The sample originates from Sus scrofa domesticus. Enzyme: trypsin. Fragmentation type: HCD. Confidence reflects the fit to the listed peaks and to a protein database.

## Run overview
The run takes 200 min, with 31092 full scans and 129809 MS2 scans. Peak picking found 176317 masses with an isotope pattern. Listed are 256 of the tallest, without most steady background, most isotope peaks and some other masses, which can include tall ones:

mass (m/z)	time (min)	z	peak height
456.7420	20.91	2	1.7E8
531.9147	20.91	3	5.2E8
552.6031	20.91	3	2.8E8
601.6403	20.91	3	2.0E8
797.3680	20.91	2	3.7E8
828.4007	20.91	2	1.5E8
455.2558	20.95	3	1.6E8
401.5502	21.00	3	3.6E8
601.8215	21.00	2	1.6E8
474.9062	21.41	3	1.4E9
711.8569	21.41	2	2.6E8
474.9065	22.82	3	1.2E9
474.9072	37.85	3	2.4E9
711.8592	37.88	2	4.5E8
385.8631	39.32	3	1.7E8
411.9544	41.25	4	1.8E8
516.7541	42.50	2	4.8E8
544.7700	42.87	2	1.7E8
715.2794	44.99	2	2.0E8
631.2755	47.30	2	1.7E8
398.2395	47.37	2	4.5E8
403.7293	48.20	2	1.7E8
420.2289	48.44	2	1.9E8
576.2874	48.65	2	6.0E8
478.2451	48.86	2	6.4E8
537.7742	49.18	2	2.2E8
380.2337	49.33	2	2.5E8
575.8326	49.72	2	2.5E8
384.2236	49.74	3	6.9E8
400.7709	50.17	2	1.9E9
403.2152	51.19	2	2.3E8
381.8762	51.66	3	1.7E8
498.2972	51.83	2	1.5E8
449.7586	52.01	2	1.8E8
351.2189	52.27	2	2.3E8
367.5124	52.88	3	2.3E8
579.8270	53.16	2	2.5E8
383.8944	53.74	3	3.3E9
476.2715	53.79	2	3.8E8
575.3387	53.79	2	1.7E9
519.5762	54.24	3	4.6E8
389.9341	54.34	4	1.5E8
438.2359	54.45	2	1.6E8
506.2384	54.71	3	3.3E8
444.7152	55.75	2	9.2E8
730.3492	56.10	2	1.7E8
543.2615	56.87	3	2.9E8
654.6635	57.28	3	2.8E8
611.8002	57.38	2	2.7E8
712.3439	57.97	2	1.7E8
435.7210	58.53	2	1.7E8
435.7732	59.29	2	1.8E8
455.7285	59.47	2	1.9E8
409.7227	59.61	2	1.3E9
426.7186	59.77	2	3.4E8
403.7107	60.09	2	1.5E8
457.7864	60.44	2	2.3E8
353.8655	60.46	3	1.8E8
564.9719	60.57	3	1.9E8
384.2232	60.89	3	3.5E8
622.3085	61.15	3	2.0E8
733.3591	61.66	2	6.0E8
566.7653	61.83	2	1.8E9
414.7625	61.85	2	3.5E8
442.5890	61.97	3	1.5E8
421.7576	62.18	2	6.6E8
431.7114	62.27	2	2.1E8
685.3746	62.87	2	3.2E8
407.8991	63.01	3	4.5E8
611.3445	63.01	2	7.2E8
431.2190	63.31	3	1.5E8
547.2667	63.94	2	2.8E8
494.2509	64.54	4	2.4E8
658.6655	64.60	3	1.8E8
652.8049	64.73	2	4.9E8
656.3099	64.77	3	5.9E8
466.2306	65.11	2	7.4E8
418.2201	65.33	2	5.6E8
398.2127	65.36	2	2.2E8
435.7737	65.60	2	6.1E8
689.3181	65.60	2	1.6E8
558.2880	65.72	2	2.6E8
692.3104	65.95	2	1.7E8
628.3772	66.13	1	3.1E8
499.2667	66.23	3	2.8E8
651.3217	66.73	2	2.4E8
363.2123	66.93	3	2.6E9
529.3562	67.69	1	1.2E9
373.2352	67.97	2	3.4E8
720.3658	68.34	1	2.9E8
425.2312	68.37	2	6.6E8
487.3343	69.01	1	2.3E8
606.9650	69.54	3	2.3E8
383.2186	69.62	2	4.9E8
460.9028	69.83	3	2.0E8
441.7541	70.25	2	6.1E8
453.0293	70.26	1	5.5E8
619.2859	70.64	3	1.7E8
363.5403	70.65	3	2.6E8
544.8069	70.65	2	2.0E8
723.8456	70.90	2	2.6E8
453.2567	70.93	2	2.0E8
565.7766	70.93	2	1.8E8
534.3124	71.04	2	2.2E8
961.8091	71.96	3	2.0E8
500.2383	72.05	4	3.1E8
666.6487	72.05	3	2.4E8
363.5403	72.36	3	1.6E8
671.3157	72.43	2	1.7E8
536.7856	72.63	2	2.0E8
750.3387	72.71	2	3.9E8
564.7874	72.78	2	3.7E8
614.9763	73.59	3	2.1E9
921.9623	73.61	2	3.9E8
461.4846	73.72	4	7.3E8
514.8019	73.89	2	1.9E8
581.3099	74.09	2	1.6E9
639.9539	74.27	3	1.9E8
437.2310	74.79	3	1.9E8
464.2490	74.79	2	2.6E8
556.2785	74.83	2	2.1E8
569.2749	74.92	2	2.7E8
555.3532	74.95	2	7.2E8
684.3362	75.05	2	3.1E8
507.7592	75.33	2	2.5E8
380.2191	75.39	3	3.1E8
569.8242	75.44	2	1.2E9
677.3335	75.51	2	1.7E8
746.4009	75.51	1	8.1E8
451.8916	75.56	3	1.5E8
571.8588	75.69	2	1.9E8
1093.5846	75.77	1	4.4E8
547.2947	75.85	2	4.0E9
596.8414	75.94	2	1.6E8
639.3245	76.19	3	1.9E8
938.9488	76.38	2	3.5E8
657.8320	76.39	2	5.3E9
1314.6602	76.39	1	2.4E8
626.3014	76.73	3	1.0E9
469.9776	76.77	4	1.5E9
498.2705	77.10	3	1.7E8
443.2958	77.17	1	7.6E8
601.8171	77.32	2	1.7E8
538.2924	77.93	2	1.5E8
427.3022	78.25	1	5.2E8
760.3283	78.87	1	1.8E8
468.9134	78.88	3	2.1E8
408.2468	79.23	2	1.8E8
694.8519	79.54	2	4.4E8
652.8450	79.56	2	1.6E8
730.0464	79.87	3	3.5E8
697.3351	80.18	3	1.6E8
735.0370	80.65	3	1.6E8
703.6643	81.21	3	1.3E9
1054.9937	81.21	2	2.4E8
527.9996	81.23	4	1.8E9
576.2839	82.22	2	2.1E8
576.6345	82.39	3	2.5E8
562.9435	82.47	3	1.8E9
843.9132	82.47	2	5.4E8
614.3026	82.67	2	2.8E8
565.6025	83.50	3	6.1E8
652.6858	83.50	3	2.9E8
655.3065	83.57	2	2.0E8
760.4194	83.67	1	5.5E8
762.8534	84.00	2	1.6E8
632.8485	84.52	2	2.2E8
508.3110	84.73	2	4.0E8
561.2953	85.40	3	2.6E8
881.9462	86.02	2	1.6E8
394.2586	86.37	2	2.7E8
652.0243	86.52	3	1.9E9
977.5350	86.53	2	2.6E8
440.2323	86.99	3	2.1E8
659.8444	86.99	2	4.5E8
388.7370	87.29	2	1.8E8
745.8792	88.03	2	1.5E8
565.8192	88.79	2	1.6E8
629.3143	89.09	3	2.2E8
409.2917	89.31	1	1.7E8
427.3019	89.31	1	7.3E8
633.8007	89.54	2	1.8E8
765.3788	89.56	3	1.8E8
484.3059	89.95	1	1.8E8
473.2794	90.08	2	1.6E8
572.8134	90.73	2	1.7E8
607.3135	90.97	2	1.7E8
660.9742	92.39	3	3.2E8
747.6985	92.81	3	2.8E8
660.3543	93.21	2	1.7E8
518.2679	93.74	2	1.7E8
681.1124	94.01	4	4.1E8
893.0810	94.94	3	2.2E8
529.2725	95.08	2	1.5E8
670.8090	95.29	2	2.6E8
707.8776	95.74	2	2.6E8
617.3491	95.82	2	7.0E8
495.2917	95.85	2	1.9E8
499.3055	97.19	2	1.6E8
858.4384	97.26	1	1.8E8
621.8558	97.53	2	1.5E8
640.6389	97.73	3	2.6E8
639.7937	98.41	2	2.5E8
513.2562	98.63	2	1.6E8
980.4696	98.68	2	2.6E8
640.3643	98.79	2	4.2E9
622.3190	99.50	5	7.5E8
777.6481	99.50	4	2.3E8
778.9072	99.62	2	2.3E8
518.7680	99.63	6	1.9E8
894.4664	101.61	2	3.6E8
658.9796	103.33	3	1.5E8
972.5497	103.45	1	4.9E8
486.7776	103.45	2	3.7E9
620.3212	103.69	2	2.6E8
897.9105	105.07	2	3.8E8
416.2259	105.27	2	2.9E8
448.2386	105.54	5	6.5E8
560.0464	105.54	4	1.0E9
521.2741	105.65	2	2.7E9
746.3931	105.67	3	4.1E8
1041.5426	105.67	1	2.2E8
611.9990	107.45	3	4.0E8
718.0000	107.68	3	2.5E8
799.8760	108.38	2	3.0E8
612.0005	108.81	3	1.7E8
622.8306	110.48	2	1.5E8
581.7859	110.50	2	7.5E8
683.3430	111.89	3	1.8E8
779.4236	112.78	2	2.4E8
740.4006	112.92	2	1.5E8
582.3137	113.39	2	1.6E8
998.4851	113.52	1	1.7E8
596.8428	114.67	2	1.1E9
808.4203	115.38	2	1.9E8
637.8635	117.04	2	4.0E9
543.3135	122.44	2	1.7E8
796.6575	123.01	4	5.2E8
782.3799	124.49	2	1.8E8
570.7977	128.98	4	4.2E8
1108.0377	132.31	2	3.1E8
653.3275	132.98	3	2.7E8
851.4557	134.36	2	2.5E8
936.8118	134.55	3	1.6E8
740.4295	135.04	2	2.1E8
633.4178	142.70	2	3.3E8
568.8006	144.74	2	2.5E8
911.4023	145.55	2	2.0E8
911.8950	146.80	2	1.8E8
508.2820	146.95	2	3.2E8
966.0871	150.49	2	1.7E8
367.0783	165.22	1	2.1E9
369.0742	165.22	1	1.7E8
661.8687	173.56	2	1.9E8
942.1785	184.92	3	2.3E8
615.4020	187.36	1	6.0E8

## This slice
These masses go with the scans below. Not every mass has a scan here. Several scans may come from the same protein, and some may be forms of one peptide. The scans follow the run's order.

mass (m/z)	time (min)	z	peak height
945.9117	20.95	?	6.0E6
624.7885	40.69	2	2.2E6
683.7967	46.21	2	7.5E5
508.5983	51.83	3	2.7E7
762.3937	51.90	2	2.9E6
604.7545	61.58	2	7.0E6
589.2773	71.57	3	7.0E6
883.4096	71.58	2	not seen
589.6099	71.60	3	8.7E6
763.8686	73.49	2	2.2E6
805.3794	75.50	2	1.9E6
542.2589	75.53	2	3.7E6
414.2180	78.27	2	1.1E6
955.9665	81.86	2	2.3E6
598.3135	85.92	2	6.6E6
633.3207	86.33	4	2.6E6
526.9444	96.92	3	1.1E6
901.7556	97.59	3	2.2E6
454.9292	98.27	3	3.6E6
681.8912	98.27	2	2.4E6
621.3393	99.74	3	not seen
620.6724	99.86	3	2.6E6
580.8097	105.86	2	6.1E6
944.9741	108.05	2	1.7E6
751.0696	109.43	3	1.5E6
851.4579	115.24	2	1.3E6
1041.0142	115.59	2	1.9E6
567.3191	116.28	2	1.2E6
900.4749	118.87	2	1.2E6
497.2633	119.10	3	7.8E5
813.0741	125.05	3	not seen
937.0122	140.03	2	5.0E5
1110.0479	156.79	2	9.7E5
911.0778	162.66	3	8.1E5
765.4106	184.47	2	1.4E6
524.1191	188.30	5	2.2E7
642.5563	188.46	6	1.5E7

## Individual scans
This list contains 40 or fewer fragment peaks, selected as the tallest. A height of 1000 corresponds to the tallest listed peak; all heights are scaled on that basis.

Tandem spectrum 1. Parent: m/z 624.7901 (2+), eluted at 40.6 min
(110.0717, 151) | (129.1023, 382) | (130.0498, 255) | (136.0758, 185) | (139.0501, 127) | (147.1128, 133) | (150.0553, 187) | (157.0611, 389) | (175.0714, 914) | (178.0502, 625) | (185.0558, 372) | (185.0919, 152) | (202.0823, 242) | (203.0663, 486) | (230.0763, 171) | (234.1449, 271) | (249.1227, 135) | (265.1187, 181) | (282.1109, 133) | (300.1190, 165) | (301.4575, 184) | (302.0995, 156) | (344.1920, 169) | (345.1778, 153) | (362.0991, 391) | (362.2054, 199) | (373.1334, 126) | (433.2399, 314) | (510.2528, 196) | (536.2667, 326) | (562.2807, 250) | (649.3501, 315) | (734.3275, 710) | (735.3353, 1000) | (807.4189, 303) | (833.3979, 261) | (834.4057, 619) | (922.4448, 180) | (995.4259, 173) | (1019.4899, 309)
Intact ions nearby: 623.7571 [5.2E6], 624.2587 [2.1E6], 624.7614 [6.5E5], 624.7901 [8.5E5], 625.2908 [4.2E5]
Rank 1: NDPDSALGSSTGK - almost certain
Protein: Cordon-bleu WH2 repeat protein like 1 (COBLL1, A0A4X1VPH3)
Ion assignments:
y1-H2O	129.1023
y1	147.1128
a2	202.0823
b2	230.0763
y11²⁺	510.2528
y6	536.2667
y7	649.3501
y9	807.4189
y10	922.4448
y11	1019.4899

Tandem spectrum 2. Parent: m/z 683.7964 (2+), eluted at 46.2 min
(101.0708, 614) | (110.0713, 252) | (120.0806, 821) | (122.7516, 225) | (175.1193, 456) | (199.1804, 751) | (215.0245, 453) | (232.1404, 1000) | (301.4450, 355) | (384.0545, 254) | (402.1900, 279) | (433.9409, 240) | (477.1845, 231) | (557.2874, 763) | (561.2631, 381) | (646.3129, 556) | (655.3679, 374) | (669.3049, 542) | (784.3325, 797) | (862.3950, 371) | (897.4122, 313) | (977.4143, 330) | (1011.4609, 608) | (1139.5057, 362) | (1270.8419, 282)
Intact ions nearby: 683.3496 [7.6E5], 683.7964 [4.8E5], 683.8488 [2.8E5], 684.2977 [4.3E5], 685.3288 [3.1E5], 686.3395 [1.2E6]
Rank 1: FNQDSEAVDEGR - highly likely
Protein: Arginyltransferase 1 (ATE1, A0A4X1SIX0)
Ion assignments:
Q immonium	101.0708
F immonium	120.0806
y1	175.1193
y2	232.1404
y6	646.3129
y8	862.3950
y9	977.4143

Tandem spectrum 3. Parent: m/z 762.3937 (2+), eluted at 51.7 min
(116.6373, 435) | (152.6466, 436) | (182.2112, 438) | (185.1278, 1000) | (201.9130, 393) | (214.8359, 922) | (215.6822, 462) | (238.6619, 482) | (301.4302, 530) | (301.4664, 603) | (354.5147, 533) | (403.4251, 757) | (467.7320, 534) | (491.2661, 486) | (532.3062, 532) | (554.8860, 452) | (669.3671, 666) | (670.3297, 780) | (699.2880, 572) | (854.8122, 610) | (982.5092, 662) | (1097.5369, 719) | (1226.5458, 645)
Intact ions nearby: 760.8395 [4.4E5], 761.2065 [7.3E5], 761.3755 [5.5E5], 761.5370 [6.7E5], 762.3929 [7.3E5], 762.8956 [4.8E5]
Rank 1: IAIEDGQQHSLGGAK - highly likely
Protein: Fibrinogen gamma chain (FGG, A0A8D1JIK3)
Ion assignments:
b2	185.1278
y6	532.3062
y7	669.3671
y13²⁺	670.3297
y10	982.5092
y11	1097.5369

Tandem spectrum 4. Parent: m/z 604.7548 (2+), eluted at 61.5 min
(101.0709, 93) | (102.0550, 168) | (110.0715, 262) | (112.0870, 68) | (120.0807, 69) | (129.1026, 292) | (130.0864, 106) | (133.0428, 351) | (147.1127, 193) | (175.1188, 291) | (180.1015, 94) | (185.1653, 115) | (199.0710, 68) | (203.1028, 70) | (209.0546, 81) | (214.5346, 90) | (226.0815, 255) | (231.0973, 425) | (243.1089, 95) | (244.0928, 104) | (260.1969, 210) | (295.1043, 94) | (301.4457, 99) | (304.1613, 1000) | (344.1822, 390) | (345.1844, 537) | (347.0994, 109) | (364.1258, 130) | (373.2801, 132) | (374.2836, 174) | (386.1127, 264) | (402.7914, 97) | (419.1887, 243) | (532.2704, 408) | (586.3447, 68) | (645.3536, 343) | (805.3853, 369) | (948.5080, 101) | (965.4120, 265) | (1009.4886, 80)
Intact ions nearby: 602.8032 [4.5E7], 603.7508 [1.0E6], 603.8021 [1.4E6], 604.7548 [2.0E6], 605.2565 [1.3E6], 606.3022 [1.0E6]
Rank 1: ENC[Carbamidomethyl]C[Carbamidomethyl]ILDER - almost certain
Protein: Fibrinogen gamma chain (FGG, A0A8D1JIK3)
Ion assignments:
a1	102.0550
R-NH3 immonium	112.0870
C(cam) immonium	133.0428
y1	175.1188
b2-H2O	226.0815
b2	244.0928
y2	304.1613
b3-H2O	386.1127
y3	419.1887
y4	532.2704
y5	645.3536
y6	805.3853
y7	965.4120

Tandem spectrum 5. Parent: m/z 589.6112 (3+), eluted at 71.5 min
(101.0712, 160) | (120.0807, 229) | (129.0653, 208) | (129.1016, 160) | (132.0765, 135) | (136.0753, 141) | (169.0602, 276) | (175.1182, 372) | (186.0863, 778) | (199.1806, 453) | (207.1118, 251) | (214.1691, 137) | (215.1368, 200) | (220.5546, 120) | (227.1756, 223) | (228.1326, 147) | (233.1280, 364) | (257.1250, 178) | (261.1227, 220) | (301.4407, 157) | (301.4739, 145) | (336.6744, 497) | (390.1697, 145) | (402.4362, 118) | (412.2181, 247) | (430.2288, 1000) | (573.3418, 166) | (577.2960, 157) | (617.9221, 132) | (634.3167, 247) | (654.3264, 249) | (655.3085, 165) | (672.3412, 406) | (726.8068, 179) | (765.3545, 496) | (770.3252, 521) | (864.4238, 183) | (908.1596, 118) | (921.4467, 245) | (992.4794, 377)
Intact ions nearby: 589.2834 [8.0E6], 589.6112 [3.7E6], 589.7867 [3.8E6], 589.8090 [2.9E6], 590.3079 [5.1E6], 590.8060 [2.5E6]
Rank 1: LLSFQC[Carbamidomethyl]TEDPDRER at M+1 - highly likely
Protein: 15 kDa protein B-like (A0A8D1TIM7)
Ion assignments:
Q immonium	101.0712
F immonium	120.0807
y1	175.1182
a2	199.1806
b2	227.1756
y5²⁺	336.6744
y5-H2O	654.3264
y5-NH3	655.3085
y5	672.3412
y11²⁺	726.8068
y12²⁺	770.3252

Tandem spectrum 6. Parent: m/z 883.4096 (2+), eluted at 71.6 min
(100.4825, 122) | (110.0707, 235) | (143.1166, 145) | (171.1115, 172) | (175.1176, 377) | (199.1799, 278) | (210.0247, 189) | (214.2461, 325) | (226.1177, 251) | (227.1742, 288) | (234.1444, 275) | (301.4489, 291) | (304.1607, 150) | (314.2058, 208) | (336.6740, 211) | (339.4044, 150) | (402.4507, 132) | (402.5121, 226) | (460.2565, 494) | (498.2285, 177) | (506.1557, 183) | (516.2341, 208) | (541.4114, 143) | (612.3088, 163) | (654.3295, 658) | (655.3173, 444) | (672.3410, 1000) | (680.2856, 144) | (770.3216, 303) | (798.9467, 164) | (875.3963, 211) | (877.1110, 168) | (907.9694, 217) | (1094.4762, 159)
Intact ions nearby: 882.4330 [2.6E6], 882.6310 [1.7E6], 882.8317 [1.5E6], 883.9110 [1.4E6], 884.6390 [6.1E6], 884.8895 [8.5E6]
Rank 1: LLSFQC[Carbamidomethyl]TEDPDRER - highly likely
Protein: 15 kDa protein B-like (A0A8D1TIM7)
Ion assignments:
y1	175.1176
a2	199.1799
b2	227.1742
y2	304.1607
b3	314.2058
y3	460.2565
int PDRE	498.2285
int C[Carbamidomethyl]TED	506.1557
y5-H2O	654.3295
y5-NH3	655.3173
y5	672.3410
y12²⁺	770.3216
b9	1094.4762

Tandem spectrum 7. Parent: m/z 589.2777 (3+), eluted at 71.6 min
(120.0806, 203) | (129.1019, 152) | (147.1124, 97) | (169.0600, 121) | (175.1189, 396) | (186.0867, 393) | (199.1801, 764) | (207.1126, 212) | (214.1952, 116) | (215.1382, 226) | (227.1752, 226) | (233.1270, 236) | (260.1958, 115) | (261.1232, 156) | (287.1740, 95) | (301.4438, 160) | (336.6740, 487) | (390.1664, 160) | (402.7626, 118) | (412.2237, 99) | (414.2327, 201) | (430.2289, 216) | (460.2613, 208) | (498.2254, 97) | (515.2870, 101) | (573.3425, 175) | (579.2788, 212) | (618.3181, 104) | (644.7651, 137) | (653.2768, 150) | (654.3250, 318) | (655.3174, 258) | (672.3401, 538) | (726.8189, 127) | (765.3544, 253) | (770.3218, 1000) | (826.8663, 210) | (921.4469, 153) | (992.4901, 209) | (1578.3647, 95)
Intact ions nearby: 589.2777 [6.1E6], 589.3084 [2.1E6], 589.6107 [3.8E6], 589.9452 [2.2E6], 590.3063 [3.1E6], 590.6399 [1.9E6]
The same neutral mass as scan 6, at another charge and at about the same time. The peaks in common include that scan's b2, y1, y3, y5 and y12²⁺.
Rank 1: LLSFQC[Carbamidomethyl]TEDPDRER - almost certain
Protein: 15 kDa protein B-like (A0A8D1TIM7)
Ion assignments:
F immonium	120.0806
y1	175.1189
a2	199.1801
b2	227.1752
y5²⁺	336.6740
y3	460.2613
int PDRE	498.2254
y10-NH3²⁺	644.7651
y10²⁺	653.2768
y5-H2O	654.3250
y5-NH3	655.3174
y5	672.3401
y11²⁺	726.8189
y12²⁺	770.3218
y13²⁺	826.8663

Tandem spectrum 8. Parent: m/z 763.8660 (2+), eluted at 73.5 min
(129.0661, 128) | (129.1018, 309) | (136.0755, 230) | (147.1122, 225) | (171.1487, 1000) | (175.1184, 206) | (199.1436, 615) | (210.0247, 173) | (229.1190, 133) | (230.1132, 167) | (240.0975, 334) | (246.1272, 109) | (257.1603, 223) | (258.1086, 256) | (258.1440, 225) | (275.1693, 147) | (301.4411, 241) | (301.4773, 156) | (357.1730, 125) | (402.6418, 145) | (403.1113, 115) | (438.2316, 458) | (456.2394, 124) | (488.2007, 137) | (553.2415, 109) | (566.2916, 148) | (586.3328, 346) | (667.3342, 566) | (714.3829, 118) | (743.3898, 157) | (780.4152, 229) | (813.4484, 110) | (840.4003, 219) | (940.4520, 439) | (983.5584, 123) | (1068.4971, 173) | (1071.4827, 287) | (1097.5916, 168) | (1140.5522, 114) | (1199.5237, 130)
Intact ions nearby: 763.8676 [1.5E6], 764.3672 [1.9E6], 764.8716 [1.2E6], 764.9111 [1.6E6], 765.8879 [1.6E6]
Rank 1: VVEQMC[Carbamidomethyl]ITQYQK - highly likely
Protein: Major prion protein (PRNP, P49927)
Ion assignments:
y1-H2O	129.1018
Y immonium	136.0755
y1	147.1122
a2	171.1487
b2	199.1436
int VE	229.1190
int TQ	230.1132
int EQ-H2O	240.0975
y2-H2O	257.1603
int EQ	258.1086
y2-NH3	258.1440
y2	275.1693
int VEQ	357.1730
y3	438.2316
b4	456.2394
y4	566.2916
y5	667.3342
y6	780.4152
y7	940.4520
y8	1071.4827
y9	1199.5237

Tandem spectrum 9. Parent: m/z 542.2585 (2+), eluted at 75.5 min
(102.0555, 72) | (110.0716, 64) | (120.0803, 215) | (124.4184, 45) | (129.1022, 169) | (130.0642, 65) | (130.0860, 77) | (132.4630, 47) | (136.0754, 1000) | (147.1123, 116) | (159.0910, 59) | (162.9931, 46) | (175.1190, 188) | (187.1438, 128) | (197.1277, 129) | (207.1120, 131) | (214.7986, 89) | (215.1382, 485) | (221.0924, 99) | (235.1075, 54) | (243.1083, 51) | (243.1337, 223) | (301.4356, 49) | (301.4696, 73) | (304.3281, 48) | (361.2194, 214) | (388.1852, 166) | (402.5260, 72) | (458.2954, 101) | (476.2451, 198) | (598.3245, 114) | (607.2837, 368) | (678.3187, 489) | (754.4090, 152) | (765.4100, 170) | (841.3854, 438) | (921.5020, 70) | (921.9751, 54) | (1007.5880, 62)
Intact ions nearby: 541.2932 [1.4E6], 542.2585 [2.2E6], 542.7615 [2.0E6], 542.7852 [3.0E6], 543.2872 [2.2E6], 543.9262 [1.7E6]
Rank 1: ELYAMDVSR - almost certain
Protein: Cordon-bleu WH2 repeat protein like 1 (COBLL1, A0A4X1VPH3)
Ion assignments:
a1	102.0555
Y immonium	136.0754
y1	175.1190
int YA-CO	207.1120
a2	215.1382
int YA	235.1075
b2	243.1337
y3	361.2194
b3-H2O	388.1852
y4	476.2451
y5	607.2837
y6	678.3187
y7	841.3854

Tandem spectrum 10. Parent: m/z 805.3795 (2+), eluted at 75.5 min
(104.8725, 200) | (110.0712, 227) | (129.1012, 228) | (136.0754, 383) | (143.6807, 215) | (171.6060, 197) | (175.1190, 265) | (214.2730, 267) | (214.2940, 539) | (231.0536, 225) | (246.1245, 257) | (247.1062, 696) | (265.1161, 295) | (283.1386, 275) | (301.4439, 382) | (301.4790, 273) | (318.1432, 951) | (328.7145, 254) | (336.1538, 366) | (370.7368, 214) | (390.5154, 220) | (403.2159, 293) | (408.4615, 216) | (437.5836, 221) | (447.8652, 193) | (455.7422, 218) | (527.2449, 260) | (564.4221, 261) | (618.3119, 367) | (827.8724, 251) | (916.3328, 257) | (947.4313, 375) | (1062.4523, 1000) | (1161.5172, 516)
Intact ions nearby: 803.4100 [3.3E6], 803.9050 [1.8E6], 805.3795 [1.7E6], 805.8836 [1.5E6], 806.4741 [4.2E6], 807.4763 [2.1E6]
Rank 1: YTALVDAEEQEDVK - highly likely
Protein: ATP synthase peripheral stalk subunit d, mitochondrial (ATP5PD, A0A8D0MU98)
Ion assignments:
y1-H2O	129.1012
Y immonium	136.0754
b2-H2O	247.1062
b2	265.1161
b3-H2O	318.1432
b3	336.1538
y5	618.3119
y8	947.4313
y9	1062.4523
y10	1161.5172

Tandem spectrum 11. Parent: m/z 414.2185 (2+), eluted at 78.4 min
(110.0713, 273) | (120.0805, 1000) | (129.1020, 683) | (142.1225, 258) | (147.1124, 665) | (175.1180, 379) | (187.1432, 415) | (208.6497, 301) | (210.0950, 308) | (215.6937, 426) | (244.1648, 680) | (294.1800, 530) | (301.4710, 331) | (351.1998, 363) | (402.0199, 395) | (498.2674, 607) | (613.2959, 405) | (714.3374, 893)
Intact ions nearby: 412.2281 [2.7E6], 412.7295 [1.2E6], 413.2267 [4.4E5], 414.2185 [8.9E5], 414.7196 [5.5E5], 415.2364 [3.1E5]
Rank 1: ITDFGFK - almost certain
Protein: MOB kinase activator 2 (MOB2, A0A8D1DSF3)
Ion assignments:
F immonium	120.0805
y1-H2O	129.1020
y1	147.1124
a2	187.1432
y2	294.1800
y3	351.1998
y4	498.2674
y5	613.2959
y6	714.3374

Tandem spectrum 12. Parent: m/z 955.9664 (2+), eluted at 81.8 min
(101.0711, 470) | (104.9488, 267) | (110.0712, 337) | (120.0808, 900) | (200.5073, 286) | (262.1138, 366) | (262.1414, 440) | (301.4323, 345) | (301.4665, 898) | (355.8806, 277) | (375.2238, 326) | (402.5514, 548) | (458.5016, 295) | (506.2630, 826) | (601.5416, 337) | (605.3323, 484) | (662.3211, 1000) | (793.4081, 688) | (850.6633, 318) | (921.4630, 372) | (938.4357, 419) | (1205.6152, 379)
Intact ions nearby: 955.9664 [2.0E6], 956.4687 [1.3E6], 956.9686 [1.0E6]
Rank 1: FNQTQSGNIQSTVMLDK - almost certain
Protein: Signal transducer and activator of transcription 1 (STAT1, Q764M5)
Ion assignments:
Q immonium	101.0711
F immonium	120.0808
b2	262.1138
y2	262.1414
y3	375.2238
y4	506.2630
y5	605.3323
y7	793.4081
y8	921.4630
y11	1205.6152

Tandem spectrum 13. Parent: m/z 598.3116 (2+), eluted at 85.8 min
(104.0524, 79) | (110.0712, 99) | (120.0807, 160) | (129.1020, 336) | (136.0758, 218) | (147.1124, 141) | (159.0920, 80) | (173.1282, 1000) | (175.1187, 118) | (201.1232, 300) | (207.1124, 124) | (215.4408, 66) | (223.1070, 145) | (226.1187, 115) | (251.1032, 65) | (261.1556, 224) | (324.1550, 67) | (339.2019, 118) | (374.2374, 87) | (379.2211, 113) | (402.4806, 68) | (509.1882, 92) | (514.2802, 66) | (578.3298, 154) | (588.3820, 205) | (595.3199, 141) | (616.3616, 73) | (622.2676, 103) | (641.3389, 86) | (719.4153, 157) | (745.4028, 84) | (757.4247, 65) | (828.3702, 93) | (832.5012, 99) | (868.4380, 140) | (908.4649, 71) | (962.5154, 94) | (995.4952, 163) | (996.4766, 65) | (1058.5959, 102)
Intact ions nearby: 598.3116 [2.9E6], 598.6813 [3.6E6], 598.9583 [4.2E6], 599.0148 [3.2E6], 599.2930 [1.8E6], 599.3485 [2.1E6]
Rank 1: SLSYEEIINK - almost certain
Protein: 15 kDa protein B-like (A0A8D1TIM7)
Ion assignments:
y1-H2O	129.1020
Y immonium	136.0758
y1	147.1124
a2	173.1282
b2	201.1232
int SY-CO	223.1070
int SY	251.1032
y2	261.1556
y3	374.2374
int SYEE	509.1882
y5	616.3616
y6	745.4028
y7	908.4649
y8	995.4952
Likely also present: KAPQLTPPELMALTRK (3+, m/z 598.68): y5 588.3820, y6 719.4153, y7 832.5012, y9 1058.5959

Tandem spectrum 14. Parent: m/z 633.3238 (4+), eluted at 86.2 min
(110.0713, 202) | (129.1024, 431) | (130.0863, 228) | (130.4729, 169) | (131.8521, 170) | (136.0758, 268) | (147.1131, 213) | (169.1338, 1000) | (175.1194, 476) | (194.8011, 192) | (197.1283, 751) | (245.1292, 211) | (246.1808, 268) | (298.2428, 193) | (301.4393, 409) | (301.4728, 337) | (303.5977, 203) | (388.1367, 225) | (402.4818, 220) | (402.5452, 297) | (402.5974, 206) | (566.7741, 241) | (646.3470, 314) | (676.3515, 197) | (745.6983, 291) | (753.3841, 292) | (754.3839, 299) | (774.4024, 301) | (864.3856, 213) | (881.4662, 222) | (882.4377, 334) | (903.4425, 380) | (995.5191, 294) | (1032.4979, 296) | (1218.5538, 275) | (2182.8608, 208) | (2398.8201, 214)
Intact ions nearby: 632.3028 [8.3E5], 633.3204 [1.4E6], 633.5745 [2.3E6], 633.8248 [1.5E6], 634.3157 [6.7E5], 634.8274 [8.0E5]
Rank 1: VPVPEDKYTALVDAEEQEDVKR - highly likely
Protein: ATP synthase peripheral stalk subunit d, mitochondrial (ATP5PD, A0A8D0MU98)
Ion assignments:
Y immonium	136.0758
a2	169.1338
y1	175.1194
b2	197.1283
y5	646.3470
y19³⁺	745.6983
y6	774.4024
y7	903.4425
y8	1032.4979
y10	1218.5538

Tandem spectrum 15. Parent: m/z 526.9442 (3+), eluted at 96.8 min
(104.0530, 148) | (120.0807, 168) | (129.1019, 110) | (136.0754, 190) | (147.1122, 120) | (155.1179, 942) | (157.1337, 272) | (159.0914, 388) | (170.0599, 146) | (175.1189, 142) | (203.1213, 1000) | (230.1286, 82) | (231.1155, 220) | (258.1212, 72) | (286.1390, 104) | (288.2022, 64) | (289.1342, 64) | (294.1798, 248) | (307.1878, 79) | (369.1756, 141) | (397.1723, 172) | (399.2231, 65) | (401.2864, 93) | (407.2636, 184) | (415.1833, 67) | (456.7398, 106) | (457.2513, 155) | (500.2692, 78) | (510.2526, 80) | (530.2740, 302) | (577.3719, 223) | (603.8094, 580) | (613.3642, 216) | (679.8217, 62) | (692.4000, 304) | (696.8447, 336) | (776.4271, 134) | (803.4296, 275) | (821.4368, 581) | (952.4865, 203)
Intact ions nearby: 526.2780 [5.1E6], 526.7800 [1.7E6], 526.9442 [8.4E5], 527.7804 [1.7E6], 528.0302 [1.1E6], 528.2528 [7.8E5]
Rank 1: ALWFFNQGRPGQR at M+2 - almost certain
Protein: 15 kDa protein B-like (A0A8D1TIM7)
Ion assignments:
F immonium	120.0807
a2	157.1337
W immonium	159.0914
y1	175.1189
y8²⁺	456.7398
y4	457.2513
b4-H2O	500.2692
y9²⁺	530.2740
y10²⁺	603.8094
y11²⁺	696.8447

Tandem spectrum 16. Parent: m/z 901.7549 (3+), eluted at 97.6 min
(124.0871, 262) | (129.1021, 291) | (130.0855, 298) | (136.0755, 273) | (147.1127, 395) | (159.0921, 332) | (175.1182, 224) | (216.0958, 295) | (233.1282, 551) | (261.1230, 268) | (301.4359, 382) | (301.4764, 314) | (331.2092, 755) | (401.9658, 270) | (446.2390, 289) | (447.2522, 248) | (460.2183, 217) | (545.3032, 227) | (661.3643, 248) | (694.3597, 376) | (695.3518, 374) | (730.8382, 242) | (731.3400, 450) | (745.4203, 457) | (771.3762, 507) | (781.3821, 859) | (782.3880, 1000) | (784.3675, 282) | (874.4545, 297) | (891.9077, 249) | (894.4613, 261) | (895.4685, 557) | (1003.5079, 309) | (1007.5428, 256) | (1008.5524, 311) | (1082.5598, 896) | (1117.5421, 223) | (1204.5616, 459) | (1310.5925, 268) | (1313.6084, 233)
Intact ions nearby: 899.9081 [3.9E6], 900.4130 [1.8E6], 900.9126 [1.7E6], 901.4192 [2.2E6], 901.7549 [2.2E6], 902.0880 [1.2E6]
Rank 1: NTDGQGPHIMVYNASNEESIVDGVR at M+1 - almost certain
Protein: Cordon-bleu WH2 repeat protein like 1 (COBLL1, A0A4X1VPH3)
Ion assignments:
Y immonium	136.0755
y1	175.1182
b2	216.0958
y3	331.2092
y4	446.2390
y5	545.3032
y7	745.4203
y8	874.4545
y16²⁺	891.9077
y9	1003.5079
y10	1117.5421
y11	1204.5616
b12	1313.6084

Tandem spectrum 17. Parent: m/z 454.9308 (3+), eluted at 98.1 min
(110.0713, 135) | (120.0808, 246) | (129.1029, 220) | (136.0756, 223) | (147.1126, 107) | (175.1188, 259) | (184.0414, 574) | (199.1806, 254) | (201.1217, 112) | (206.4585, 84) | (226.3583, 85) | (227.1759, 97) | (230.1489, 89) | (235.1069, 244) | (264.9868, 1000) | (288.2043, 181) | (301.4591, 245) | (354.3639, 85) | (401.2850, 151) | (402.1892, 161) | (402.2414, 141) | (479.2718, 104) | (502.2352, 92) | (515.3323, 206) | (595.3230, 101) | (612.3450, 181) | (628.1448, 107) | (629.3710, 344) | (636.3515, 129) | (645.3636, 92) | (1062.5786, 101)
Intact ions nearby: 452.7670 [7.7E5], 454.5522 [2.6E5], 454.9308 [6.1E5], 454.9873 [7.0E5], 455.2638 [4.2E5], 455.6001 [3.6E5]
Rank 1: TKYDIINNILR - almost certain
Protein: 15 kDa protein B-like (A0A8D1TIM7)
Ion assignments:
Y immonium	136.0756
y1	175.1188
b2	230.1489
y2	288.2043
y3	401.2850
y4	515.3323
y5-NH3	612.3450
y5	629.3710

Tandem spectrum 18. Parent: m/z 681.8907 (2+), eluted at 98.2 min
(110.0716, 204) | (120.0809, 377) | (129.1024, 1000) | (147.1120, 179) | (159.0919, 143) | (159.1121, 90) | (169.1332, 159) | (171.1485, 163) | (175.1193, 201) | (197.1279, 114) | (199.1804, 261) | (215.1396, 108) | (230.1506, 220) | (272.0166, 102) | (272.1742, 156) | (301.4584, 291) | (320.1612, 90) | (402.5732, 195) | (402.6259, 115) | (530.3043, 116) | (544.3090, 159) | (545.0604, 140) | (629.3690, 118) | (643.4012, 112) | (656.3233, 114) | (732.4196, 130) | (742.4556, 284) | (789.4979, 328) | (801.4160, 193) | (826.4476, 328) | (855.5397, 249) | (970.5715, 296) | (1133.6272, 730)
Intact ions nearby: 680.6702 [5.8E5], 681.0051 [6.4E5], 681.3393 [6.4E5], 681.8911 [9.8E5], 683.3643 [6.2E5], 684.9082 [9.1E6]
Same neutral mass as scan 17, at another charge and at about the same time. Recurring here: that scan's b2, y1 and y5.
Rank 1: TKYDIINNILR - almost certain
Protein: 15 kDa protein B-like (A0A8D1TIM7)
Ion assignments:
y1	175.1193
b2	230.1506
y5	629.3690
y6	742.4556
y7	855.5397
y8	970.5715
y9	1133.6272

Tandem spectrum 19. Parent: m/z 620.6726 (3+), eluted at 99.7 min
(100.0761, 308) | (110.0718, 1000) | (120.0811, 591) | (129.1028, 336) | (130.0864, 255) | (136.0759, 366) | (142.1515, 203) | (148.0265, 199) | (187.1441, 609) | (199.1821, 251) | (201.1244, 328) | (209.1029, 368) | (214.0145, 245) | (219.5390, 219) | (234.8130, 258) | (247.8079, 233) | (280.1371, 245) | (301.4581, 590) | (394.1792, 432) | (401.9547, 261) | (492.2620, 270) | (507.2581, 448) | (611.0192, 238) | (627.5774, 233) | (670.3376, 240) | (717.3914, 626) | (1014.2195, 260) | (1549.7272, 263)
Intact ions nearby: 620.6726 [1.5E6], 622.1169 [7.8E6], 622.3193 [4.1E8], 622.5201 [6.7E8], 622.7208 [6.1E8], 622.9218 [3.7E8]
Rank 1: VSPHAPLQELAPIIC[Carbamidomethyl]SK - highly likely
Protein: Cordon-bleu WH2 repeat protein like 1 (COBLL1, A0A4X1VPH3)
Ion assignments:
H immonium	110.0718
y1-H2O	129.1028
y1-NH3	130.0864
y3	394.1792
b5	492.2620
y4	507.2581
y6	717.3914

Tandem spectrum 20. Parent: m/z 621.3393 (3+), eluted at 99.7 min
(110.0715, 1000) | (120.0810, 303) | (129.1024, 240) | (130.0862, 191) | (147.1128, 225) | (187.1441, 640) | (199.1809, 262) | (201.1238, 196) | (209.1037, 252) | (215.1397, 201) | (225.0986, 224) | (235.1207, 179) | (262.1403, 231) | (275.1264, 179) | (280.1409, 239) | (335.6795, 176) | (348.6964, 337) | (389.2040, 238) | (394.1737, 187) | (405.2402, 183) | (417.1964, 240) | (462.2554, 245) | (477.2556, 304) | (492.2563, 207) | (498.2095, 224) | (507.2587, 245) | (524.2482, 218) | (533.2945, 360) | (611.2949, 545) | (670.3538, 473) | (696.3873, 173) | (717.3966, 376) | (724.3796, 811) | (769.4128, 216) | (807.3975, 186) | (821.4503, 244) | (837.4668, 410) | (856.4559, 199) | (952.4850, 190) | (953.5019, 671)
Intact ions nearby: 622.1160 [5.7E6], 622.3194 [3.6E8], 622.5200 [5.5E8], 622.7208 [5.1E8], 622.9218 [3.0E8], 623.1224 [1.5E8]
Rank 1: VSPHAPLQELAPIIC[Carbamidomethyl]SK at M+2 - highly likely
Protein: Cordon-bleu WH2 repeat protein like 1 (COBLL1, A0A4X1VPH3)
Ion assignments:
H immonium	110.0715
y1-H2O	129.1024
y1-NH3	130.0862
y1	147.1128
y3	394.1737
b5	492.2563
y4	507.2587
y6	717.3966

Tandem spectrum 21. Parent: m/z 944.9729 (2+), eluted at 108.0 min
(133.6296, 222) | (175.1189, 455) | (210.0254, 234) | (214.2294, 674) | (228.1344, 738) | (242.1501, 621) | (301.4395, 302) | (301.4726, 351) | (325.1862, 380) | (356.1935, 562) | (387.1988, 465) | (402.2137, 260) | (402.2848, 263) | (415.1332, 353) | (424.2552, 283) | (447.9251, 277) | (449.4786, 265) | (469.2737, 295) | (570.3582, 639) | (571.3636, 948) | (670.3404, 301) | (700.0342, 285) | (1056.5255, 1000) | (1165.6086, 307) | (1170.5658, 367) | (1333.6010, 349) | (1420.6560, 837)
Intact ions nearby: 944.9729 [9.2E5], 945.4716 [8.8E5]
Rank 1: [Carbamyl]-AIQISYNPEDLSKPDR - less likely
Protein: Fibrinogen gamma chain (FGG, A0A8D1JIK3), if the peptide is right
Ion assignments:
y1	175.1189
b2	228.1344
b3	356.1935
y3	387.1988
b4	469.2737
int PEDLSK	670.3404
y9	1056.5255
y10	1170.5658
y12	1420.6560

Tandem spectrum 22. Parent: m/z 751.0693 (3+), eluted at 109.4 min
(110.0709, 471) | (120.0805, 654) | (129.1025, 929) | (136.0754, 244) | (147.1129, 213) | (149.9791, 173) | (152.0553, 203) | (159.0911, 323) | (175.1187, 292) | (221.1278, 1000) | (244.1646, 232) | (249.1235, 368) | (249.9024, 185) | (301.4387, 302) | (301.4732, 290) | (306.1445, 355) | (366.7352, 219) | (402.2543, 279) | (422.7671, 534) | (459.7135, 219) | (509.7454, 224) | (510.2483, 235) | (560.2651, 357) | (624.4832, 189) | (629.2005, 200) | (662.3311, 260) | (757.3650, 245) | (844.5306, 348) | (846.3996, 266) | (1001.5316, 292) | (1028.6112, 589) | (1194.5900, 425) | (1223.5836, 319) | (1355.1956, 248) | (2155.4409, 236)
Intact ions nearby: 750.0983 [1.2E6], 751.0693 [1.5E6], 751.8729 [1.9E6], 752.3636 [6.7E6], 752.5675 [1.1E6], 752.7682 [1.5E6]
Rank 1: TFGAPRPYSSSAPSPFALAVVK at M+1 - about even
Protein: Cordon-bleu WH2 repeat protein like 1 (COBLL1, A0A4X1VPH3), if the peptide is right
Ion assignments:
F immonium	120.0805
y1-H2O	129.1025
Y immonium	136.0754
y1	147.1129
a2	221.1278
b2	249.1235
b3	306.1445
y8²⁺	422.7671
y8	844.5306
y20²⁺	1001.5316
y10	1028.6112

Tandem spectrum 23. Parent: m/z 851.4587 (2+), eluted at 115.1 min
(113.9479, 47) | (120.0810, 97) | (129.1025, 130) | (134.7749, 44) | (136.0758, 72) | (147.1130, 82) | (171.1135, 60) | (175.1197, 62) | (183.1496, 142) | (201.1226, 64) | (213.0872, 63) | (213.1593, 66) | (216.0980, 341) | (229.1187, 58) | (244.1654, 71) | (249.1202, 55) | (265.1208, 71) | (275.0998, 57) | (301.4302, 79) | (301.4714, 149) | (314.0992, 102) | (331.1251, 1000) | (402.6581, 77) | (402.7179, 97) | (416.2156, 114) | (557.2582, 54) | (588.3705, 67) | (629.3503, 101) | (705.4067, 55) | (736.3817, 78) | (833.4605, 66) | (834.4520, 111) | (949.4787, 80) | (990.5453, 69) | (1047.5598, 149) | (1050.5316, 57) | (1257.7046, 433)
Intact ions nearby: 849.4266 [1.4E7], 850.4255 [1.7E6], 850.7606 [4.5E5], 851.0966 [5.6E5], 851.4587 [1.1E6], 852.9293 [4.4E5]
Rank 1: SQDIPIGSSDIINTLK at M+1 - highly likely
Protein: Cordon-bleu WH2 repeat protein like 1 (COBLL1, A0A4X1VPH3)
Ion assignments:
y1-H2O	129.1025
y1	147.1130
int IG	171.1135
int DI-CO	201.1226
b2	216.0980
int DI	229.1187
b3-NH3	314.0992
b3	331.1251
int PIGSSD	557.2582
y5	588.3705
y12²⁺	629.3503
y9	990.5453
y10	1047.5598
y12	1257.7046

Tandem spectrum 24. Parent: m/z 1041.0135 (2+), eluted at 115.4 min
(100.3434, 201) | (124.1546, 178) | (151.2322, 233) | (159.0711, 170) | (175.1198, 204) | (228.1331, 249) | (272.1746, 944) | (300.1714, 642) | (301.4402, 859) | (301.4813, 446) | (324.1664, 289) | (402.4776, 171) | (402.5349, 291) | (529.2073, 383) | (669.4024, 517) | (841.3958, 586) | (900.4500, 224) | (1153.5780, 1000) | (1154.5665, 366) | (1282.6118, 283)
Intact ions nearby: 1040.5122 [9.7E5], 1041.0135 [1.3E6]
Rank 1: WIVPGGGMEPEEEPGVAAVR at M+1 - highly likely
Protein: Small ribosomal subunit protein eS10 (NUDT3, A0A4X1T6X9)
Ion assignments:
y1	175.1198
int GVA	228.1331
a2	272.1746
b2	300.1714
int PGGGME	529.2073
y7	669.4024
y17²⁺	841.3958
y11	1153.5780
y12	1282.6118

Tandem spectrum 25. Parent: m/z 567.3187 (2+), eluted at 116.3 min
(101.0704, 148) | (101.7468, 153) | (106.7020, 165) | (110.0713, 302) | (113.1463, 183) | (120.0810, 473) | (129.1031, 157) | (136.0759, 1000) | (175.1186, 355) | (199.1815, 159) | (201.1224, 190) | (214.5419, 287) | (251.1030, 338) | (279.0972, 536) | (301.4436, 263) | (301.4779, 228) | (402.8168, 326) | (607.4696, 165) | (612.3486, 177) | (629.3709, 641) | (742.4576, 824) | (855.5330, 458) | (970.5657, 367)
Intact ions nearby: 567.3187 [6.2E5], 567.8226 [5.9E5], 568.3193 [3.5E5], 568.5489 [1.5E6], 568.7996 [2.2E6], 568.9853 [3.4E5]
Relative to scan 18, the neutral mass is about 229.14 Da lighter. Shared peaks include that scan's y1, y5, y6, y7 and y8.
Rank 1: YDIINNILR - almost certain
Protein: 15 kDa protein B-like (A0A8D1TIM7)
Ion assignments:
Y immonium	136.0759
y1	175.1186
a2	251.1030
b2	279.0972
y5-NH3	612.3486
y5	629.3709
y6	742.4576
y7	855.5330
y8	970.5657

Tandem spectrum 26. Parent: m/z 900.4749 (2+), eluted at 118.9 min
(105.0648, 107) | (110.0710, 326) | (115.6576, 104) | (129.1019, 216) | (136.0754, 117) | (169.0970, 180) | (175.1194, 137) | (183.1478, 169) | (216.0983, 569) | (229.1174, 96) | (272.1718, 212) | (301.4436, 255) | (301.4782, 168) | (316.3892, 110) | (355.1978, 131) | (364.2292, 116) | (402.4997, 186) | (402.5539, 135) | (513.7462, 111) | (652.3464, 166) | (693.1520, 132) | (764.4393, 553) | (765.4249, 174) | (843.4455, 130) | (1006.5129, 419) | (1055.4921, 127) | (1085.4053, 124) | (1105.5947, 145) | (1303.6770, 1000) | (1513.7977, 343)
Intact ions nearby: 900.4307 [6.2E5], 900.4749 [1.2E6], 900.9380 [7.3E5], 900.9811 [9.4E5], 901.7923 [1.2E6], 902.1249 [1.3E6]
Rank 1: SQAPLPTVYSEELLPR - highly likely
Protein: Cordon-bleu WH2 repeat protein like 1 (COBLL1, A0A4X1VPH3)
Ion assignments:
Y immonium	136.0754
int AP	169.0970
y1	175.1194
b2	216.0983
y2	272.1718
y11²⁺	652.3464
y7	843.4455
y8	1006.5129
y9	1105.5947
y11	1303.6770
y13	1513.7977

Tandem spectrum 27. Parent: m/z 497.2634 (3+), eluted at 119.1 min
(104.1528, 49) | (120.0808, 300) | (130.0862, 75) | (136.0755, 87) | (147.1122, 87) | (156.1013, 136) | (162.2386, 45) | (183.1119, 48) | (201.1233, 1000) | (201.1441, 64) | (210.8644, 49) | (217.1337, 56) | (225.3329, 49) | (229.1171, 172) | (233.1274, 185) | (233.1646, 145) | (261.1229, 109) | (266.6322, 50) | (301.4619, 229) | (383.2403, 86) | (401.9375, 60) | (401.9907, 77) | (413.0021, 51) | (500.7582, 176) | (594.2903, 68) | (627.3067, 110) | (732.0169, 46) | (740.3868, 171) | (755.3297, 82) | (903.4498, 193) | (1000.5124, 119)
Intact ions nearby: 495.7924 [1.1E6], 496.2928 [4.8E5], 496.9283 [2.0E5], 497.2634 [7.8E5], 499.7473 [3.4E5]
Rank 1: DILFPYIEDHVK at M+1 - almost certain
Protein: Enolase-phosphatase 1 (A0A8D0RS86)
Ion assignments:
F immonium	120.0808
y1-NH3	130.0862
Y immonium	136.0755
y1	147.1122
a2	201.1233
b2	229.1171
int PY-CO	233.1274
int PY	261.1229
y3	383.2403
y8²⁺	500.7582
y5	627.3067
y6	740.3868
int PYIEDH	755.3297
y7	903.4498
y8	1000.5124

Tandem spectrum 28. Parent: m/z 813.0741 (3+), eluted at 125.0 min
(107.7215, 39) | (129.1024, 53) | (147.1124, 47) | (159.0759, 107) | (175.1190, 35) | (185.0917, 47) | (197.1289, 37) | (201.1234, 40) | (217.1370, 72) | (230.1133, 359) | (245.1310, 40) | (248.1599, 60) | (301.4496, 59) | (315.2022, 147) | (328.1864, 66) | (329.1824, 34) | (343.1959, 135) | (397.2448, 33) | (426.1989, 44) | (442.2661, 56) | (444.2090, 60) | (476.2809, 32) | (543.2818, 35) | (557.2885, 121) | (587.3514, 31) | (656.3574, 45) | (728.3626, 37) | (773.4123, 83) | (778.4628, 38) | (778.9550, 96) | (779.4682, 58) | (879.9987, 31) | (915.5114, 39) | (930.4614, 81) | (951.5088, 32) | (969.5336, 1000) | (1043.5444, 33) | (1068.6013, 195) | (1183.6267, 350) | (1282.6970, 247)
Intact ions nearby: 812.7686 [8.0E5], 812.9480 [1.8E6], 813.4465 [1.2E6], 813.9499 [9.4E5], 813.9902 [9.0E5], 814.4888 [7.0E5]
Rank 1: MLEEIMKYENLITTHDSTIR - highly likely
Protein: Fibrinogen gamma chain (FGG, A0A8D1JIK3)
Ion assignments:
y1	175.1190
a2	217.1370
b2	245.1310
y4	476.2809
y6	728.3626
y8	930.4614
y9	1043.5444
Likely also present: TGAIVDVPVGEELLGR (2+, m/z 812.95): b2 159.0759, b3 230.1133, b4 343.1959, b5 442.2661, b6 557.2885, y5 587.3514, b7 656.3574, y7 773.4123, y9 969.5336, y10 1068.6013, y11 1183.6267, y12 1282.6970

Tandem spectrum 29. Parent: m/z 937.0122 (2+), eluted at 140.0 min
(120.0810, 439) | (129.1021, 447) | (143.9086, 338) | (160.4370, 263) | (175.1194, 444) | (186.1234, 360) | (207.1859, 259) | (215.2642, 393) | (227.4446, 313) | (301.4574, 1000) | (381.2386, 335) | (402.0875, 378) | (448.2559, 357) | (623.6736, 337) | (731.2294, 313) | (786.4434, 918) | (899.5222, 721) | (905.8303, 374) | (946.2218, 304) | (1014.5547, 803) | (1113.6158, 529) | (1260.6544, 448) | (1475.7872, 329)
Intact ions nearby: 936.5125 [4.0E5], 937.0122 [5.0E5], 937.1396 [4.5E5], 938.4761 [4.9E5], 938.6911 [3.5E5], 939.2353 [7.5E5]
Rank 1: IPSVNTFVDIPQLSVSR at M+1 - highly likely
Protein: Cordon-bleu WH2 repeat protein like 1 (COBLL1, A0A4X1VPH3)
Ion assignments:
F immonium	120.0810
y1	175.1194
y4	448.2559
y7	786.4434
y8	899.5222
y9	1014.5547
y10	1113.6158
y13	1475.7872

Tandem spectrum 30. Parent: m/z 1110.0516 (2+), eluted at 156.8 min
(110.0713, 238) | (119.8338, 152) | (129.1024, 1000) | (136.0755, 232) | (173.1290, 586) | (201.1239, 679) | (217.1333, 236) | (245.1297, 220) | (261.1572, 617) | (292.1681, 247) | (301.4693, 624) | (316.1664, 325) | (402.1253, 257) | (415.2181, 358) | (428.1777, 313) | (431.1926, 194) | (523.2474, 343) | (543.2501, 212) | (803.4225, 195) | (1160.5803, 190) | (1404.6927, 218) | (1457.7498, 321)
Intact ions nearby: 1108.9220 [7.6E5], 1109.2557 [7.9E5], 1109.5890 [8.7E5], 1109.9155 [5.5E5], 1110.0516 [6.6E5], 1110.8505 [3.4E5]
Rank 1: DTGTAPFAPSLEDINNVLESK at M+1 - about even
Protein: Cordon-bleu WH2 repeat protein like 1 (COBLL1, A0A4X1VPH3), if the peptide is right
Ion assignments:
y1-H2O	129.1024
b5-H2O	428.1777
b6	543.2501
y7	803.4225
y10	1160.5803
y13	1457.7498

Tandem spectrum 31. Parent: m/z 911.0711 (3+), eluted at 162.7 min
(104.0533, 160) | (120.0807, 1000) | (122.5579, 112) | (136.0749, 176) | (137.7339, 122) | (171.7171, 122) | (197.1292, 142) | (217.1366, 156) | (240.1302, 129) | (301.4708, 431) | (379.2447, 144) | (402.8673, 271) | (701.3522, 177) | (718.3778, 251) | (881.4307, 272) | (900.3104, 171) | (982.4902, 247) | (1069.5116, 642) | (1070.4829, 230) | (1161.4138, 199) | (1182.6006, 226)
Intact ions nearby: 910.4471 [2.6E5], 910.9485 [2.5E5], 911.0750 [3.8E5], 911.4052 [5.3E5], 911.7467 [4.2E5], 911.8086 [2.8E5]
Rank 1: FGSYC[Carbamidomethyl]PTMC[Carbamidomethyl]GIAGFLSTYQNTVEK - highly likely
Protein: Fibrinogen gamma chain (FGG, A0A8D1JIK3)
Ion assignments:
M immonium	104.0533
F immonium	120.0807
Y immonium	136.0749
y6-NH3	701.3522
y6	718.3778
y7	881.4307
y8	982.4902
y9	1069.5116
b10	1161.4138
y10	1182.6006

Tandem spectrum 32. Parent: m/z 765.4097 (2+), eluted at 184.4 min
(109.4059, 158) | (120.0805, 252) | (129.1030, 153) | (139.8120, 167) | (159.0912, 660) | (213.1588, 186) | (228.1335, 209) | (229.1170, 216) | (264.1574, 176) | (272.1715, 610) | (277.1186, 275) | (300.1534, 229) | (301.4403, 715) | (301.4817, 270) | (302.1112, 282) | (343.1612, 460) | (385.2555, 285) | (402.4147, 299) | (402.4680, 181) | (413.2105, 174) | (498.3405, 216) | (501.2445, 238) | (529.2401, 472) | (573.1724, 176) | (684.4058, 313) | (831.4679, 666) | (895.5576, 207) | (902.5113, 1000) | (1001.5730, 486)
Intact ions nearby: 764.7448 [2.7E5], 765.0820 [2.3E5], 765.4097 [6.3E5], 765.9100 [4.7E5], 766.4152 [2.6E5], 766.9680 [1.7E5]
Rank 1: [Carbamyl]-AIDWVAFGEIIPR - highly likely
Protein: ATP synthase peripheral stalk subunit d, mitochondrial (ATP5PD, A0A8D0MU98)
Ion assignments:
F immonium	120.0805
W immonium	159.0912
b2	228.1335
int ID	229.1170
y2	272.1715
int GEI	300.1534
int DW	302.1112
b3	343.1612
y3	385.2555
y4	498.3405
a4	501.2445
b4	529.2401
y6	684.4058
y7	831.4679
y8	902.5113
y9	1001.5730

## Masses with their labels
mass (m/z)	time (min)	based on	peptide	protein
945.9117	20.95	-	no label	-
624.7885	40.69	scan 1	NDPDSALGSSTGK	COBLL1
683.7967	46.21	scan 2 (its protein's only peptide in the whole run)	FNQDSEAVDEGR	ATE1 (rests on one peptide)
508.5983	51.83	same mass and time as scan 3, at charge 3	IAIEDGQQHSLGGAK	FGG
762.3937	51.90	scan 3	IAIEDGQQHSLGGAK	FGG
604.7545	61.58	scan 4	ENC[Carbamidomethyl]C[Carbamidomethyl]ILDER	FGG
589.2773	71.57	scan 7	LLSFQC[Carbamidomethyl]TEDPDRER	15 kDa protein B-like (A0A8D1TIM7)
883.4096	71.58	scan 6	LLSFQC[Carbamidomethyl]TEDPDRER	15 kDa protein B-like (A0A8D1TIM7)
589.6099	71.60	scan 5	LLSFQC[Carbamidomethyl]TEDPDRER at M+1	15 kDa protein B-like (A0A8D1TIM7)
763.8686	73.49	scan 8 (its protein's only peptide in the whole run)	VVEQMC[Carbamidomethyl]ITQYQK	PRNP (rests on one peptide)
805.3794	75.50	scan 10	YTALVDAEEQEDVK	ATP5PD
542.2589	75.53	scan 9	ELYAMDVSR	COBLL1
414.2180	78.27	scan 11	ITDFGFK	MOB2
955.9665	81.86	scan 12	FNQTQSGNIQSTVMLDK	STAT1
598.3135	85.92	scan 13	SLSYEEIINK	15 kDa protein B-like (A0A8D1TIM7)
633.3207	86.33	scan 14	VPVPEDKYTALVDAEEQEDVKR	ATP5PD
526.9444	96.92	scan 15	ALWFFNQGRPGQR at M+2	15 kDa protein B-like (A0A8D1TIM7)
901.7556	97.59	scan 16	NTDGQGPHIMVYNASNEESIVDGVR at M+1	COBLL1
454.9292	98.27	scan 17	TKYDIINNILR	15 kDa protein B-like (A0A8D1TIM7)
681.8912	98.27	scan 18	TKYDIINNILR	15 kDa protein B-like (A0A8D1TIM7)
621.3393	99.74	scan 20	VSPHAPLQELAPIIC[Carbamidomethyl]SK at M+2	COBLL1
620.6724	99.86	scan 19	VSPHAPLQELAPIIC[Carbamidomethyl]SK	COBLL1
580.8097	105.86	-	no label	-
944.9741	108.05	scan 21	[Carbamyl]-AIQISYNPEDLSKPDR (only a guess)	FGG, if the peptide is right
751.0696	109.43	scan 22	TFGAPRPYSSSAPSPFALAVVK at M+1 (uncertain)	COBLL1, if the peptide is right
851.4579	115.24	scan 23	SQDIPIGSSDIINTLK at M+1	COBLL1
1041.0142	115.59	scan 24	WIVPGGGMEPEEEPGVAAVR at M+1	NUDT3
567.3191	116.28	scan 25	YDIINNILR	15 kDa protein B-like (A0A8D1TIM7)
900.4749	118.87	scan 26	SQAPLPTVYSEELLPR	COBLL1
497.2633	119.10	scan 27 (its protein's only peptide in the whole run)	DILFPYIEDHVK at M+1	Enolase-phosphatase 1 (A0A8D0RS86) (rests on one peptide)
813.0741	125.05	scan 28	MLEEIMKYENLITTHDSTIR	FGG
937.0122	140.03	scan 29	IPSVNTFVDIPQLSVSR at M+1	COBLL1
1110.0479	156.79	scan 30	DTGTAPFAPSLEDINNVLESK at M+1 (uncertain)	COBLL1, if the peptide is right
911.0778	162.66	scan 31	FGSYC[Carbamidomethyl]PTMC[Carbamidomethyl]GIAGFLSTYQNTVEK	FGG
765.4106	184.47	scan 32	[Carbamyl]-AIDWVAFGEIIPR	ATP5PD
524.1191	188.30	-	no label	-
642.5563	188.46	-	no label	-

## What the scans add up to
- Scans 1, 9, 16, 19, 20, 23, 26 and 29: 7 peptides of Cordon-bleu WH2 repeat protein like 1 (COBLL1, A0A4X1VPH3). These scans cover residues 367-383, 416-424, 698-726, 740-764, 916-931 and 1287-1303 of its 1395 residues. Scans 22 and 30 may belong here too.
- Scans 3, 4, 28 and 31: 4 peptides of Fibrinogen gamma chain (FGG, A0A8D1JIK3). These scans cover residues 33-65, 116-135 and 419-433 of its 454 residues. Scan 21 may belong here too.
- Scans 5, 6, 7, 13, 15, 17, 18 and 25: 5 peptides of 15 kDa protein B-like (A0A8D1TIM7). These scans cover residues 24-46, 113-126 and 165-175 of its 177 residues.
- Scans 10, 14 and 32: 3 peptides of ATP synthase peripheral stalk subunit d, mitochondrial (ATP5PD, A0A8D0MU98). These scans cover residues 20-32 and 89-110 of its 171 residues.